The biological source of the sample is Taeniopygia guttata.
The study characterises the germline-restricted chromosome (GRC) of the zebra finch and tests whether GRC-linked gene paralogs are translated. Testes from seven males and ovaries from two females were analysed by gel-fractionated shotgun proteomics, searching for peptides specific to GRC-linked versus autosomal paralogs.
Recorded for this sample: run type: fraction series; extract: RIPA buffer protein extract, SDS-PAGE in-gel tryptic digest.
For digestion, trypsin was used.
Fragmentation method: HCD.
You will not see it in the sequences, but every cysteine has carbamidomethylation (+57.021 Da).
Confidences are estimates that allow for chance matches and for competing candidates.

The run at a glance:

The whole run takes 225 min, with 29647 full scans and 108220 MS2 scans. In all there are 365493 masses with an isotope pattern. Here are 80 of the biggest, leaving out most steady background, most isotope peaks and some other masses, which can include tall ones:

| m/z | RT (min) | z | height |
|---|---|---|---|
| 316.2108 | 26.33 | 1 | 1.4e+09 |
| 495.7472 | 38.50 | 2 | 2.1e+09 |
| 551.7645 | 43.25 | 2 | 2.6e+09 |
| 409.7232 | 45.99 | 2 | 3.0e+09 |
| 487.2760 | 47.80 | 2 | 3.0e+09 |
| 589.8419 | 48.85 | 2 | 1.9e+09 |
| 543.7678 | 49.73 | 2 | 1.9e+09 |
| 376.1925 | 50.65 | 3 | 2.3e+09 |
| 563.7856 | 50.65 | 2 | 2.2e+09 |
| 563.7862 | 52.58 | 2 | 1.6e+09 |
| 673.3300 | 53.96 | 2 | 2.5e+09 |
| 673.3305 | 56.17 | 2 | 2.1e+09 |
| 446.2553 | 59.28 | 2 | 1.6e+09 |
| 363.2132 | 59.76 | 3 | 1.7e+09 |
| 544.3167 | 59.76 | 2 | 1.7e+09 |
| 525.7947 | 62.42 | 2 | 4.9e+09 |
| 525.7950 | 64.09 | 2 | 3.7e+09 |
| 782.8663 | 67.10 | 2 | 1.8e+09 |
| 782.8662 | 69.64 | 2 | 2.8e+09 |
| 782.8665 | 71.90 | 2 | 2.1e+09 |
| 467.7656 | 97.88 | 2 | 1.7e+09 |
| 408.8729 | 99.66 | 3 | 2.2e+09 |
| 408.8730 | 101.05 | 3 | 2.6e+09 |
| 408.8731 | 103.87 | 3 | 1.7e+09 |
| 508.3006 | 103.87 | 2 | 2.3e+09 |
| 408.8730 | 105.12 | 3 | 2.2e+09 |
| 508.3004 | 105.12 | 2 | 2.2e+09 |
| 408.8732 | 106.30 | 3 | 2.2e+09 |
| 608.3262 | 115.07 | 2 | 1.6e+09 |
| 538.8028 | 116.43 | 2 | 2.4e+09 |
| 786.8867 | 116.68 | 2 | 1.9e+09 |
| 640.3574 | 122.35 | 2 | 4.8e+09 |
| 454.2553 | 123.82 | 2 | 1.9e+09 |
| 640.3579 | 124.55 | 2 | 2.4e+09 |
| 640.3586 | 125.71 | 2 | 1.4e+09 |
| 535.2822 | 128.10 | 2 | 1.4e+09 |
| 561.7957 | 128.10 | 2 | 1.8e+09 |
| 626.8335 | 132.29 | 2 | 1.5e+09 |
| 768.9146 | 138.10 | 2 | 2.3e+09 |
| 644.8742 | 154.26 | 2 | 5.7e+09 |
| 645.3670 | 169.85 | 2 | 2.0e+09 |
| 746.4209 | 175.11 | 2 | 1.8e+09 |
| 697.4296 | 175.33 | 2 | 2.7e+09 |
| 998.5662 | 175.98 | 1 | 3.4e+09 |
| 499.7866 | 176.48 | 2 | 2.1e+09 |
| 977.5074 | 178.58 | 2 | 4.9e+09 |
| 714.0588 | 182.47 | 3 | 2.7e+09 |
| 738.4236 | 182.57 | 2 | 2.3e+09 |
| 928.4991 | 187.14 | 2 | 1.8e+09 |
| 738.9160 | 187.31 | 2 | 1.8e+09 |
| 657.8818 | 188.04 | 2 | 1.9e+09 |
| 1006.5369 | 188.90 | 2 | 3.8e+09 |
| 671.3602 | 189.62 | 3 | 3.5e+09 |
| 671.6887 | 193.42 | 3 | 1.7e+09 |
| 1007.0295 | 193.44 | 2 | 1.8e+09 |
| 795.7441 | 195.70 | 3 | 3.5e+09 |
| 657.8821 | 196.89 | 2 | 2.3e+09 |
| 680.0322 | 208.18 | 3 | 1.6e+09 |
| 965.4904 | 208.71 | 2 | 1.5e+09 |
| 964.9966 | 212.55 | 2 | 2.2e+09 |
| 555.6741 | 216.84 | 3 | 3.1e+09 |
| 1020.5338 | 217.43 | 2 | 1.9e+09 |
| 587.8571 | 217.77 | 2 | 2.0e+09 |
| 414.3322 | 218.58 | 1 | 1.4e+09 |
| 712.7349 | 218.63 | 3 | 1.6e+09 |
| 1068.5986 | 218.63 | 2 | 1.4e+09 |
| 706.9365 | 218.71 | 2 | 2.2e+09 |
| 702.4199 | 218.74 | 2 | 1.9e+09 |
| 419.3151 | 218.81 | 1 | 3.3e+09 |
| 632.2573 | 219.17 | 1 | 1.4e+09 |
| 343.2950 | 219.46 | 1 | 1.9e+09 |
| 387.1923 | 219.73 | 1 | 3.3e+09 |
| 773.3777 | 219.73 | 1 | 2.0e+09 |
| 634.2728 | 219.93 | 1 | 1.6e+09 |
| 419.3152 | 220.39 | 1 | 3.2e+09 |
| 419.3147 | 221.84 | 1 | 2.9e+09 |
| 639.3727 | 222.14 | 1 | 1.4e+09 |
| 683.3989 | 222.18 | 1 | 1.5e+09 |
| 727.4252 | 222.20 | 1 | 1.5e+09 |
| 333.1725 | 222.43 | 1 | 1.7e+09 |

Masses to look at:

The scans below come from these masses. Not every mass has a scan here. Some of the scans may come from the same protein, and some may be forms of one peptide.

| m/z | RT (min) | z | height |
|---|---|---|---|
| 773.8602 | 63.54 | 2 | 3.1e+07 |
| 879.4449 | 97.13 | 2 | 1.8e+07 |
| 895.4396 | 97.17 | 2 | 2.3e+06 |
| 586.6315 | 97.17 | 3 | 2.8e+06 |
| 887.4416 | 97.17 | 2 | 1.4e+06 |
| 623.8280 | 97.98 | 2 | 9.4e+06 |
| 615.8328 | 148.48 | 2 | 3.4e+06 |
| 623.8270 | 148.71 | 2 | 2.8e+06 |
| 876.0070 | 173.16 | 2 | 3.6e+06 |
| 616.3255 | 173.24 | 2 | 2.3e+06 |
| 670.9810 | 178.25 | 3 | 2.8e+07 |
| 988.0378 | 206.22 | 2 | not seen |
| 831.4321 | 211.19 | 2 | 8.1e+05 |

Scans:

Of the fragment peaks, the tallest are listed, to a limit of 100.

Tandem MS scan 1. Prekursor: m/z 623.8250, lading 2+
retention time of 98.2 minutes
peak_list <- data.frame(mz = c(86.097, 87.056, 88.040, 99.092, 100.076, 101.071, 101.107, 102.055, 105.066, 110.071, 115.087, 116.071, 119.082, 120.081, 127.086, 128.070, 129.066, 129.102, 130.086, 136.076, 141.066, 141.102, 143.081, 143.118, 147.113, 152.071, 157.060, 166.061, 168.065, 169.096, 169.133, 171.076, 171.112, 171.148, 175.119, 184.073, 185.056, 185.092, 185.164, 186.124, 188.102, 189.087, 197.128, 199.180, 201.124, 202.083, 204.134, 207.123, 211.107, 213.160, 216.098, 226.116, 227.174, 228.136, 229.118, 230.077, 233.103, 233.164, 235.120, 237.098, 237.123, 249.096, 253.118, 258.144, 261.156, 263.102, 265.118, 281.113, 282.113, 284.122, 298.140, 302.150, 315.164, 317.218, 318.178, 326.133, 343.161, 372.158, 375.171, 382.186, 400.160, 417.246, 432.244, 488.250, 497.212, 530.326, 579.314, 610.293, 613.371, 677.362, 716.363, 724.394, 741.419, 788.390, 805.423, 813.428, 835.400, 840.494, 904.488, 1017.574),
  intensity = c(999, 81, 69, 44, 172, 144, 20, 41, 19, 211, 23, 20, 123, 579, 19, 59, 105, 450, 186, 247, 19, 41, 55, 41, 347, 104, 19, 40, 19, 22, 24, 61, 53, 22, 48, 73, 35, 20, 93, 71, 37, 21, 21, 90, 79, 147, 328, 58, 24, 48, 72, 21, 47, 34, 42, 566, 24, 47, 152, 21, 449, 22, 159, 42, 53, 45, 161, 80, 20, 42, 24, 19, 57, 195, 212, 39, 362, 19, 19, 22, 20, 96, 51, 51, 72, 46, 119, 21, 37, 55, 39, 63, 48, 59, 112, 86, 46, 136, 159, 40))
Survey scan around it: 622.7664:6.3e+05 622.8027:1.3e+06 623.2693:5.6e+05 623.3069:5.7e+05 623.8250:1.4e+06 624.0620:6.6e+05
Candidates, best first:
- NDIVQM(ox)LVGNK (secure, 99%)
Source protein: small monomeric GTPase (RAB18, A0A674GXU5)
Annotation: 86.097 (L/I immonium); 87.056 (a1); 88.040 (D immonium); 101.071 (Q immonium); 101.107 (K immonium); 129.102 (y1-H2O); 130.086 (y1-NH3); 147.113 (y1); 202.083 (a2); 230.077 (b2); 261.156 (y2); 315.164 (a3); 318.178 (y3); 326.133 (b3-NH3); 343.161 (b3); 375.171 (int(VQM(ox))); 417.246 (y4); 488.250 (int(IVQM(ox))); 530.326 (y5); 613.371 (y6-CH4SO); 677.362 (y6); 788.390 (y7-NH3); 805.423 (y7); 840.494 (y8-CH4SO); 904.488 (y8); 1017.574 (y9)

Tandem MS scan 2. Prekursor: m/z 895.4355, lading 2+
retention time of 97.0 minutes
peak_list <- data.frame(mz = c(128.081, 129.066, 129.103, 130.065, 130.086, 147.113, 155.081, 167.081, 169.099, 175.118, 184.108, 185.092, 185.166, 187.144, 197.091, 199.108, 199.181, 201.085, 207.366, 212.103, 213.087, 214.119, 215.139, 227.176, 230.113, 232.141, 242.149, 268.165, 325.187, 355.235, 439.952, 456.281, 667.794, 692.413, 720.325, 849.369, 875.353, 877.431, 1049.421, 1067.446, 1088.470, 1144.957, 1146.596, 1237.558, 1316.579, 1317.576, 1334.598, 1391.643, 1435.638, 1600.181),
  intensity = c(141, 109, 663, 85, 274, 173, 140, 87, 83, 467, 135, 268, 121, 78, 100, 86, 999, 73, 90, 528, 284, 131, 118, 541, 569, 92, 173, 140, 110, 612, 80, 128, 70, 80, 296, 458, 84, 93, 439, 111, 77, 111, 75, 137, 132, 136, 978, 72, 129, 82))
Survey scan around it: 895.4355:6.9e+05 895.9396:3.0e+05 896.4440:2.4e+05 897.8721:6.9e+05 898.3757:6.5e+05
Candidates, best first:
- IIQTPGLW(diox)ESESQNR (probable, 90%)
Source protein: small monomeric GTPase (RAB18, A0A674GXU5)
Annotation: 155.081 (int(PG)); 175.118 (y1); 199.108 (int(TP)); 199.181 (a2); 212.103 (int(QT-H2O)); 227.176 (b2); 230.113 (int(QT)); 242.149 (int(IQ)); 268.165 (int(PGL)); 355.235 (b3); 456.281 (b4); 667.794 (y11²⁺); 720.325 (y6); 849.369 (y7); 1049.421 (y8-H2O); 1067.446 (y8); 1237.558 (y10); 1316.579 (y11-H2O); 1317.576 (y11-NH3); 1334.598 (y11); 1435.638 (y12)

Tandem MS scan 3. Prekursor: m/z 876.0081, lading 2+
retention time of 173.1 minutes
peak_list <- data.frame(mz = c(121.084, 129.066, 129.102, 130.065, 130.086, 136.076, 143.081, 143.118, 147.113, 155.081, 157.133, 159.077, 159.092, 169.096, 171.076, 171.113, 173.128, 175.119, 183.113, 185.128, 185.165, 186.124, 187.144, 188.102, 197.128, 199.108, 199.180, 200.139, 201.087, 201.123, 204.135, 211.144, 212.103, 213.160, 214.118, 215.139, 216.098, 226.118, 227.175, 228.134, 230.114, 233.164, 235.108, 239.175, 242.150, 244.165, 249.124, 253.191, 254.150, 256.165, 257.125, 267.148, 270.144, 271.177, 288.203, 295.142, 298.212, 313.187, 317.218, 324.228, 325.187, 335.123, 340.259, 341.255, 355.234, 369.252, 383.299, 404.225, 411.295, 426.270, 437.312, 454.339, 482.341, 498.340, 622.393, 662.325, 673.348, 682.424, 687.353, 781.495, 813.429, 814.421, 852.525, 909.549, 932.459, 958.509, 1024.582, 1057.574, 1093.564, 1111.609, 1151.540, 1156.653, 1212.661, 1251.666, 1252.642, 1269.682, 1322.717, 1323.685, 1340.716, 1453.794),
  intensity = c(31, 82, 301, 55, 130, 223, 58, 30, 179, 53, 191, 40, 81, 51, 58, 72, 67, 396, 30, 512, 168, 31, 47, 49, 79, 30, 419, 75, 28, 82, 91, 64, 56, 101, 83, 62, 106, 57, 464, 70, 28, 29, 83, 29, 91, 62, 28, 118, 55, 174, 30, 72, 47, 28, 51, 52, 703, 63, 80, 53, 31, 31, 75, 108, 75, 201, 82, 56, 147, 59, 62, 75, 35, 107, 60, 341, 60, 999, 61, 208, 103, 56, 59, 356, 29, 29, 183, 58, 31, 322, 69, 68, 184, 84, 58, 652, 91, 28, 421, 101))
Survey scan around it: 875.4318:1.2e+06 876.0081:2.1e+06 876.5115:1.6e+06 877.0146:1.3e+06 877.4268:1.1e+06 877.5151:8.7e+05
Candidates, best first:
- ALLLAGTSDGAVPSPLLR (secure, 99%)
Source protein: Regulator of microtubule dynamics protein 3 (RMDN3, H0Z8D4)
Annotation: 129.066 (int(AG)); 143.118 (int(AV-CO)); 157.133 (a2); 159.077 (int(GT)); 171.113 (int(AV)); 175.119 (y1); 185.128 (b2); 197.128 (int(VP)); 199.180 (int(LL-CO)); 211.144 (int(PL)); 212.103 (int(AGT-H2O)); 227.175 (int(LL)); 228.134 (int(GAV)); 230.114 (int(AGT)); 242.150 (int(LAG)); 271.177 (y2-NH3); 288.203 (y2); 298.212 (b3); 324.228 (int(PLL)); 325.187 (int(GAVP)); 340.259 (int(LLL)); 355.234 (int(LLAG)); 383.299 (a4); 411.295 (b4); 498.340 (y4); 622.393 (b7-H2O); 682.424 (y6); 781.495 (y7); 852.525 (y8); 909.549 (y9); 1024.582 (y10); 1111.609 (y11); 1212.661 (y12); 1251.666 (y13-H2O); 1252.642 (y13-NH3); 1269.682 (y13); 1322.717 (y14-H2O); 1323.685 (y14-NH3); 1340.716 (y14); 1453.794 (y15)

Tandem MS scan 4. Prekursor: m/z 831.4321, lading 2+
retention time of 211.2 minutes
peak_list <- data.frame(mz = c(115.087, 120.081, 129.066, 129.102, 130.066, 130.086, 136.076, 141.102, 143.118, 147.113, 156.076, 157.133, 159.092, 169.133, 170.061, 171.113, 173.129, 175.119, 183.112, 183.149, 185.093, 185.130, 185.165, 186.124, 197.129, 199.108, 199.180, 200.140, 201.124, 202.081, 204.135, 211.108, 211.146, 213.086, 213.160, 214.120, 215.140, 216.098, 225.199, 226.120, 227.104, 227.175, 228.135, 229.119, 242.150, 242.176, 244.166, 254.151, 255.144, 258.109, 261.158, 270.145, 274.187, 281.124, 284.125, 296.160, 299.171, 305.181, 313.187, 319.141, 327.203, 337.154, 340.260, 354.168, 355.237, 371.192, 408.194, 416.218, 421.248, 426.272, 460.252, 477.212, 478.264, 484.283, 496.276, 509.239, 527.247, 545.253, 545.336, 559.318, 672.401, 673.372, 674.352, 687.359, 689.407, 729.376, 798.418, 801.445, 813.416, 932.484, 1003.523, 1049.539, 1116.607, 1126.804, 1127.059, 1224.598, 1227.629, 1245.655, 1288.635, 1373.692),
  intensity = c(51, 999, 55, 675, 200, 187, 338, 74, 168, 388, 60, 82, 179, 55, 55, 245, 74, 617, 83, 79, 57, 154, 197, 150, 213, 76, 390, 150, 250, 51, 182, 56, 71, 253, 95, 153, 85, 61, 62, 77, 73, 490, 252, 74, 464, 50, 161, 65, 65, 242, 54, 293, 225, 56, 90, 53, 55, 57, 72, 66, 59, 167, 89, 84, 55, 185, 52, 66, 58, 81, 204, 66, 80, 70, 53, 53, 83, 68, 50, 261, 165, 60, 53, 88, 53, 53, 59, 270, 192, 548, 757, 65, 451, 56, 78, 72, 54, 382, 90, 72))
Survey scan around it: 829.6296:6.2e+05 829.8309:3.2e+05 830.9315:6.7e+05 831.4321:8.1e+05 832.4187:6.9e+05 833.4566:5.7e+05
Candidates, best first:
- SSLQELAMEIVGEVR isolated at M+1 (secure, 98%)
Source protein: Regulator of microtubule dynamics protein 3 (RMDN3, H0Z8D4)
Annotation: 175.119 (y1); 270.145 (b3-H2O); 274.187 (y2); 371.192 (int(LQE)); 416.218 (b4); 460.252 (y4); 527.247 (b5-H2O); 545.253 (b5); 559.318 (y5); 672.401 (y6); 687.359 (y12²⁺); 729.376 (b7); 801.445 (y7); 932.484 (y8); 1003.523 (y9); 1116.607 (y10); 1227.629 (y11-H2O); 1245.655 (y11); 1373.692 (y12)

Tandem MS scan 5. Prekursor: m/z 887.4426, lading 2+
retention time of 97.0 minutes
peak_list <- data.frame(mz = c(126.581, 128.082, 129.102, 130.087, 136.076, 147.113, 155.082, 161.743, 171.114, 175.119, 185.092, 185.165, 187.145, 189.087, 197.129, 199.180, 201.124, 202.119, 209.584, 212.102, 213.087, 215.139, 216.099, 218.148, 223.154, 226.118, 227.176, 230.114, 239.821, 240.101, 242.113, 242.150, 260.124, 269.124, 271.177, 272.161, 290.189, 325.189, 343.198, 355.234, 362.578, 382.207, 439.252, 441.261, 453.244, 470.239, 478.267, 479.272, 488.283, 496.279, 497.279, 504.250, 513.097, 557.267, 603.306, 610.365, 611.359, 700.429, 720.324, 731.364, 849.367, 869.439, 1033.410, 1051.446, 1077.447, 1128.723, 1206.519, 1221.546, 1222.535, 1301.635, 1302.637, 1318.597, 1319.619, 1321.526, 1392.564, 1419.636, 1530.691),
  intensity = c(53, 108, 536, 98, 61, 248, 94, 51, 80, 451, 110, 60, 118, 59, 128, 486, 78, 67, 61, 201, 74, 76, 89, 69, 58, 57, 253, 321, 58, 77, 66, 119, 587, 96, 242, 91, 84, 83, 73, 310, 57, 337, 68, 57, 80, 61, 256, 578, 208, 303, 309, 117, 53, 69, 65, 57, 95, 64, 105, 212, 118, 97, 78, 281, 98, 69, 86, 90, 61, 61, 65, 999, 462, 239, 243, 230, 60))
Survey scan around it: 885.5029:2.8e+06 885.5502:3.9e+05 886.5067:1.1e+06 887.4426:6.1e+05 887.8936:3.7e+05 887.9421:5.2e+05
Compared with scan 2, the neutral mass is about 15.99 Da lighter. Recurring here: scan 2's b2, b3, y1, y6 and y7. Moved by the same mass: that scan's y8 to 1051.446, y10 to 1221.546, y11 to 1318.597, y12 to 1419.636.
Candidates, best first:
- IIQTPGLW(ox)ESESQNR (probable, 90%)
Source protein: small monomeric GTPase (RAB18, A0A674GXU5)
Annotation: 175.119 (y1); 199.180 (a2); 227.176 (b2); 325.189 (int(IQT-H2O)); 343.198 (int(IQT)); 355.234 (b3); 439.252 (b4-NH3); 470.239 (int(PGLW(ox))); 504.250 (y4); 720.324 (y6); 849.367 (y7); 1051.446 (y8); 1221.546 (y10); 1318.597 (y11); 1419.636 (y12); 1530.691 (y13-NH3)

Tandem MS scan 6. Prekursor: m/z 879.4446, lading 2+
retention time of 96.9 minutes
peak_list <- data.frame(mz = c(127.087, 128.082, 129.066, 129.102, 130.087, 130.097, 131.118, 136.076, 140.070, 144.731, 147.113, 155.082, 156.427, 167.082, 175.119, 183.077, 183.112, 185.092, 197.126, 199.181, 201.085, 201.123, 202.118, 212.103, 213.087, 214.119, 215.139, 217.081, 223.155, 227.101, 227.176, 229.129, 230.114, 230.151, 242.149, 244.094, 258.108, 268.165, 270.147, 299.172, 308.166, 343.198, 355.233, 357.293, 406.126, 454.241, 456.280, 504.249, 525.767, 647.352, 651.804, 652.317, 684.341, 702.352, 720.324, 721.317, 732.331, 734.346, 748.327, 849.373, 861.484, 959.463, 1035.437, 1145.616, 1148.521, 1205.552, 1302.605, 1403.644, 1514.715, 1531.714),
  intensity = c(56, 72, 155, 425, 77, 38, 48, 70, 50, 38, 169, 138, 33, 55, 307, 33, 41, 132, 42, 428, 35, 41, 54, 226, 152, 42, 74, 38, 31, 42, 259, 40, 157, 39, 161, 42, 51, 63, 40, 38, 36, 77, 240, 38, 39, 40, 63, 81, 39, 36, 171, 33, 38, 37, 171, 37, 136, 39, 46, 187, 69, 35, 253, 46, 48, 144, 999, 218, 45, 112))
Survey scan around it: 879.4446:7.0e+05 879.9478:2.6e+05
Relative to scan 5, this peptide measures about 16.00 Da lighter. Shared peaks include scan 5's b2, b3, y1, y4, y6 and y7. Moved by the same mass: that scan's y8 to 1035.437, y10 to 1205.552, y11 to 1302.605, y12 to 1403.644.
Candidates, best first:
- IIQTPGLWESESQNR (secure, 99%)
Source protein: small monomeric GTPase (RAB18, A0A674GXU5)
Annotation: 127.087 (int(PG-CO)); 155.082 (int(PG)); 175.119 (y1); 199.181 (a2); 202.118 (int(QT-CO)); 212.103 (int(QT-H2O)); 217.081 (int(ES)); 227.176 (b2); 230.114 (int(QT)); 242.149 (int(IQ)); 268.165 (int(PGL)); 343.198 (int(IQT)); 355.233 (b3); 454.241 (int(PGLW)); 456.280 (b4); 504.249 (y4); 651.804 (y11²⁺); 720.324 (y6); 849.373 (y7); 1035.437 (y8); 1148.521 (y9); 1205.552 (y10); 1302.605 (y11); 1403.644 (y12); 1514.715 (y13-NH3); 1531.714 (y13)

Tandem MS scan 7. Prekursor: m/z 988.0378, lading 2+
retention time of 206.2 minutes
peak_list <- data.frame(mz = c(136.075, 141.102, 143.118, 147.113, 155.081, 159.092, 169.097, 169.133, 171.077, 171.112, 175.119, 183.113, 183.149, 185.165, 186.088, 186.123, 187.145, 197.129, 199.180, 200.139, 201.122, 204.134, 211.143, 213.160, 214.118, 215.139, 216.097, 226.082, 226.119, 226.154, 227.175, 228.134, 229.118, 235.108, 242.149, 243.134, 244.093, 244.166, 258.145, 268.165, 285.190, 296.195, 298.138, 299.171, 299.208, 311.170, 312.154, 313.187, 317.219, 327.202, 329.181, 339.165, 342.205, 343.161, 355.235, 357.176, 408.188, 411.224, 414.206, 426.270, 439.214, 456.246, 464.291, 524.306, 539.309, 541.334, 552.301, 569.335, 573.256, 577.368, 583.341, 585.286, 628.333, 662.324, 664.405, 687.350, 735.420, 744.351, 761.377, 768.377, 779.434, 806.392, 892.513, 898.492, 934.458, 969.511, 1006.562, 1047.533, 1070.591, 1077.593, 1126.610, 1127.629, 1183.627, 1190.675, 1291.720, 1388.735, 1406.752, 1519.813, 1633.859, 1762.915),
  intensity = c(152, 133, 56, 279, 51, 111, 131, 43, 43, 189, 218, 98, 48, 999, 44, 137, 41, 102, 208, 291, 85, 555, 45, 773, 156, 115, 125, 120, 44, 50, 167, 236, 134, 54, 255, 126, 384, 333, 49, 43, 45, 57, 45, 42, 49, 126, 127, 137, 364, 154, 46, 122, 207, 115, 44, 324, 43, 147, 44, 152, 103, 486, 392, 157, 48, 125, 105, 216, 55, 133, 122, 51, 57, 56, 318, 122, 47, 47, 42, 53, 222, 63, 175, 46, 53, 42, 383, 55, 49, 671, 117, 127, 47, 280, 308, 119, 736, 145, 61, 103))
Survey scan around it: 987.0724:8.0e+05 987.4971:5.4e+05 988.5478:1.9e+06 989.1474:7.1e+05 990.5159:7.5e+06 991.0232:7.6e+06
Candidates, best first:
- VIENIDTLANLDSLFLGK (secure, 99%)
Source protein: Protein phosphatase 1 regulatory subunit 7 (PPP1R7, H0Z787)
Annotation: 143.118 (int(LG-CO)); 147.113 (y1); 171.112 (int(LG)); 183.113 (int(SL-H2O)); 185.165 (a2); 186.088 (int(AN)); 186.123 (y2-H2O); 187.145 (int(TL-CO)); 197.129 (int(TL-H2O)); 200.139 (int(NI-CO)); 201.122 (int(SL)); 204.134 (y2); 213.160 (b2); 215.139 (int(TL)); 216.097 (int(EN-CO)); 226.082 (int(EN-H2O)); 228.134 (int(NI)); 229.118 (int(ID)); 243.134 (int(IE)); 244.093 (int(EN)); 299.171 (int(LAN)); 299.208 (y3-H2O); 317.219 (y3); 339.165 (int(IEN-H2O)); 342.205 (b3); 343.161 (int(NID)); 357.176 (int(IEN)); 439.214 (b4-NH3); 456.246 (b4); 464.291 (y4); 539.309 (y10²⁺); 541.334 (a5); 552.301 (b5-NH3); 569.335 (b5); 577.368 (y5); 664.405 (y6); 768.377 (b7-NH3); 779.434 (y7); 892.513 (y8); 898.492 (b8); 969.511 (b9); 1006.562 (y9); 1077.593 (y10); 1190.675 (y11); 1291.720 (y12); 1388.735 (y13-H2O); 1406.752 (y13); 1519.813 (y14); 1633.859 (y15); 1762.915 (y16)

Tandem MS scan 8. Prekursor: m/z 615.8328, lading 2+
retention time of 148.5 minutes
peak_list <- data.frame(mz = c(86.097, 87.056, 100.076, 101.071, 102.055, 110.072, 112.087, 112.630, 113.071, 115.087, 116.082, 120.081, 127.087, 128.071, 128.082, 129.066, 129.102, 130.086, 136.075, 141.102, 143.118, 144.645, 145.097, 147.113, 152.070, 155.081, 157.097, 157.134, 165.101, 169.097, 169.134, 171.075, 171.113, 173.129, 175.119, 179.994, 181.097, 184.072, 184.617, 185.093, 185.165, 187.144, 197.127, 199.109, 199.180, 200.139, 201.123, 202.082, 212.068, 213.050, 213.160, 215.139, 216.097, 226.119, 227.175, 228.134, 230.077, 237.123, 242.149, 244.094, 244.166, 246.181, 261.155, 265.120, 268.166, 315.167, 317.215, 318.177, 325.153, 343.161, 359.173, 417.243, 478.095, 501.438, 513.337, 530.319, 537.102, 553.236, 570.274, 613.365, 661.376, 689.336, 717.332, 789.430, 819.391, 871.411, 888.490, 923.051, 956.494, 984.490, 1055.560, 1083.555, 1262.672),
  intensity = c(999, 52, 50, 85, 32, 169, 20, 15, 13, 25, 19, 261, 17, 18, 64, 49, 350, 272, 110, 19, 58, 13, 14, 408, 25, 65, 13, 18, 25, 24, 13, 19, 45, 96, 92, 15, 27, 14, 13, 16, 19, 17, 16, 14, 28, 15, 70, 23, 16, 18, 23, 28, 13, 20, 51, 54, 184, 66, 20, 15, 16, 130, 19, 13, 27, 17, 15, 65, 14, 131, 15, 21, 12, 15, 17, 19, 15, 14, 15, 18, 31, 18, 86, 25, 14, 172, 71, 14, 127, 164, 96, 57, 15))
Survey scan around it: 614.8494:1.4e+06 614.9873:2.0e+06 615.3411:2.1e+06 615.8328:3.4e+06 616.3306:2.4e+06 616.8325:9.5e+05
Against scan 1, this peptide measures about 15.98 Da lighter. Shared peaks include scan 1's b2, b3, y1, y2, y3 and y4. Moved by the same mass: that scan's y6 to 661.376, y7 to 789.430, y8 to 888.490.
Candidates, best first:
- NDIVQMLVGNK (probable, 90%)
Source protein: small monomeric GTPase (RAB18, A0A674GXU5)
Annotation: 86.097 (L/I immonium); 87.056 (a1); 101.071 (Q immonium); 129.102 (y1-H2O); 130.086 (y1-NH3); 147.113 (y1); 157.097 (int(VG)); 185.165 (int(IV-CO)); 200.139 (int(VQ-CO)); 202.082 (a2); 212.068 (b2-H2O); 213.050 (b2-NH3); 213.160 (int(IV)); 228.134 (int(VQ)); 230.077 (b2); 261.155 (y2); 315.167 (a3); 318.177 (y3); 325.153 (b3-H2O); 343.161 (b3); 359.173 (int(VQM)); 417.243 (y4); 661.376 (y6); 789.430 (y7); 888.490 (y8)

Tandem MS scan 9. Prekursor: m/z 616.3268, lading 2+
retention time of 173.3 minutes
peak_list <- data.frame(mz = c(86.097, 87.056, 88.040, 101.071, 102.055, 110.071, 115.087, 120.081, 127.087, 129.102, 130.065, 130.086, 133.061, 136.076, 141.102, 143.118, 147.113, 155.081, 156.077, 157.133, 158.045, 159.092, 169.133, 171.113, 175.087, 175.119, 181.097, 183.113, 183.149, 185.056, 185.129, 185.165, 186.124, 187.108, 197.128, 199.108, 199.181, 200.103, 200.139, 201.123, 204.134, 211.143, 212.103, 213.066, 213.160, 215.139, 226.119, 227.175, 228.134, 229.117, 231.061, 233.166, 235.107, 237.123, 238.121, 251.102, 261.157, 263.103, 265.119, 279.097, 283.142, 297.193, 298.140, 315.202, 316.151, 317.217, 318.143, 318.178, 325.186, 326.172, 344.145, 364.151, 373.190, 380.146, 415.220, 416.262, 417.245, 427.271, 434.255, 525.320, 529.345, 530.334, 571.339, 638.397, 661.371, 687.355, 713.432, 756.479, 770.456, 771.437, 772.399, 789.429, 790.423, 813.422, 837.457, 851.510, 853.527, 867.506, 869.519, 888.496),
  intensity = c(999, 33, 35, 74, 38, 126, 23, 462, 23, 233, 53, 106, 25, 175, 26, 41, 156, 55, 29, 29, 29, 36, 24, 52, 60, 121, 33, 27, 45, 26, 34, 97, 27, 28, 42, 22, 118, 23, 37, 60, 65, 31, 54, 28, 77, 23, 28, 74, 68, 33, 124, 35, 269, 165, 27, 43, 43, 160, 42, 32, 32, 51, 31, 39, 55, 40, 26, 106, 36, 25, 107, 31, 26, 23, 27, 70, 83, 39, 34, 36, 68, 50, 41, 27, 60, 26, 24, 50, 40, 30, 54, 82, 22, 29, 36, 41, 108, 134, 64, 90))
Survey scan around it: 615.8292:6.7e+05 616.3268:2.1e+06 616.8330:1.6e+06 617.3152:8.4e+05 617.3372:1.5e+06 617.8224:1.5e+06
Against scan 8, the neutral mass is about 0.99 Da heavier. Recurring here: scan 8's y1, y2, y3, y4, y6, y7 and y8. Moved by the same mass: that scan's b2 to 231.061, b3 to 344.145.
Candidates, best first:
- N(deam)DIVQMLVGNK (probable, 90%)
Source protein: small monomeric GTPase (RAB18, A0A674GXU5)
Annotation: 86.097 (L/I immonium); 87.056 (N immonium); 88.040 (a1); 101.071 (Q immonium); 129.102 (y1-H2O); 130.086 (y1-NH3); 147.113 (y1); 231.061 (b2); 261.157 (y2); 316.151 (a3); 318.178 (y3); 344.145 (b3); 373.190 (int(QML)); 417.245 (y4); 530.334 (y5); 661.371 (y6); 772.399 (y7-NH3); 789.429 (y7); 888.496 (y8)

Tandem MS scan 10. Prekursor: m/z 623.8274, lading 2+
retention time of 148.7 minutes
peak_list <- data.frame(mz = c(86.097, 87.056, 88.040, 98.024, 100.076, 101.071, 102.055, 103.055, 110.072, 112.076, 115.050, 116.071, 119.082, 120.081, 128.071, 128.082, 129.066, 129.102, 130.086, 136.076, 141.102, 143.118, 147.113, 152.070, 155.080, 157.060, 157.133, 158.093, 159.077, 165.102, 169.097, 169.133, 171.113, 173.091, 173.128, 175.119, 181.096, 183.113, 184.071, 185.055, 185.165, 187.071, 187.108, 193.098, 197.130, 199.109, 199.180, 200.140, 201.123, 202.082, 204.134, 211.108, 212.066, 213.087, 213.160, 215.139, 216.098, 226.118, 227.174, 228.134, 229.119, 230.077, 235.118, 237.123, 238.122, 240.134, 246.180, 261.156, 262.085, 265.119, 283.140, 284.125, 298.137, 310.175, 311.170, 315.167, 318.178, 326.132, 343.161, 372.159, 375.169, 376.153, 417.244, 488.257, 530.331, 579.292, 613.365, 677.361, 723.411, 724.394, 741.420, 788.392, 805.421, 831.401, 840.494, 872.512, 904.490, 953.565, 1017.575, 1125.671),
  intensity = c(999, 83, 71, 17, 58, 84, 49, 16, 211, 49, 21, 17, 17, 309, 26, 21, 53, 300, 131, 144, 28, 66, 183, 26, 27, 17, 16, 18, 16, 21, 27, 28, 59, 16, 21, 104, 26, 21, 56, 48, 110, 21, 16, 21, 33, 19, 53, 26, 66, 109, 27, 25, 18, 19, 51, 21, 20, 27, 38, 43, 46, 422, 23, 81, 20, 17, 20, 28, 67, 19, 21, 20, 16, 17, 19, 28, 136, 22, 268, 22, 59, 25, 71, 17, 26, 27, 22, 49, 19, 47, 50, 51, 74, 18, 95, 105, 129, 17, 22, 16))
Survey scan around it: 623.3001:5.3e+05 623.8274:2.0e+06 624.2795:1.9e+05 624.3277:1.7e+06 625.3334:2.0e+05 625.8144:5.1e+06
The same precursor as scan 1, but 51 min later. Shared peaks include scan 1's y2, y3, y4, y5, y6, y7, y8 and y9.
Candidates, best first:
- NDIVQM(ox)LVGNK (secure, 99%)
Source protein: small monomeric GTPase (RAB18, A0A674GXU5)
Annotation: 86.097 (L/I immonium); 87.056 (a1); 88.040 (D immonium); 101.071 (Q immonium); 129.102 (y1-H2O); 130.086 (y1-NH3); 147.113 (y1); 185.165 (int(IV-CO)); 200.140 (int(VQ-CO)); 201.123 (int(DI-CO)); 202.082 (a2); 212.066 (b2-H2O); 213.160 (int(IV)); 228.134 (int(VQ)); 229.119 (int(DI)); 230.077 (b2); 261.156 (y2); 315.167 (a3); 318.178 (y3); 326.132 (b3-NH3); 343.161 (b3); 375.169 (int(VQM(ox))); 417.244 (y4); 488.257 (int(IVQM(ox))); 530.331 (y5); 613.365 (y6-CH4SO); 677.361 (y6); 741.420 (y7-CH4SO); 788.392 (y7-NH3); 805.421 (y7); 840.494 (y8-CH4SO); 904.490 (y8); 1017.575 (y9)

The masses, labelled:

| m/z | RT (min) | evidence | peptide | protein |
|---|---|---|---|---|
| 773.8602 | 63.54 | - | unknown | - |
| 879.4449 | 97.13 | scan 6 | IIQTPGLWESESQNR | RAB18 |
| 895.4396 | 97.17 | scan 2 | IIQTPGLW(diox)ESESQNR | RAB18 |
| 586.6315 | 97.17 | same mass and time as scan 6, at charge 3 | IIQTPGLWESESQNR | RAB18 |
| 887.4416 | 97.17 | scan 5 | IIQTPGLW(ox)ESESQNR | RAB18 |
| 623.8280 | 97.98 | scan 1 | NDIVQM(ox)LVGNK | RAB18 |
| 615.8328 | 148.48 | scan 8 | NDIVQMLVGNK | RAB18 |
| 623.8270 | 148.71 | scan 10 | NDIVQM(ox)LVGNK | RAB18 |
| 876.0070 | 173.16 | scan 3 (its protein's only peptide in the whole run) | ALLLAGTSDGAVPSPLLR | RMDN3 (rests on one peptide) |
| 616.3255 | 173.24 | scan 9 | N(deam)DIVQMLVGNK | RAB18 |
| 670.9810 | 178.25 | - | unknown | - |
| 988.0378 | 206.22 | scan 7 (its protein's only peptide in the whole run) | VIENIDTLANLDSLFLGK | PPP1R7 (rests on one peptide) |
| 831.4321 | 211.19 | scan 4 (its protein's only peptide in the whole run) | SSLQELAMEIVGEVR isolated at M+1 | RMDN3 (rests on one peptide) |

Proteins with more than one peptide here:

- Scans 1, 2, 5, 6, 8, 9 and 10: 2 peptides of small monomeric GTPase (RAB18, A0A674GXU5). These scans cover residues 156-166 and 212-226 of its 250 residues.
- Scans 3 and 4: 2 peptides of Regulator of microtubule dynamics protein 3 (RMDN3, H0Z8D4). These scans cover residues 71-88 and 118-132 of its 465 residues.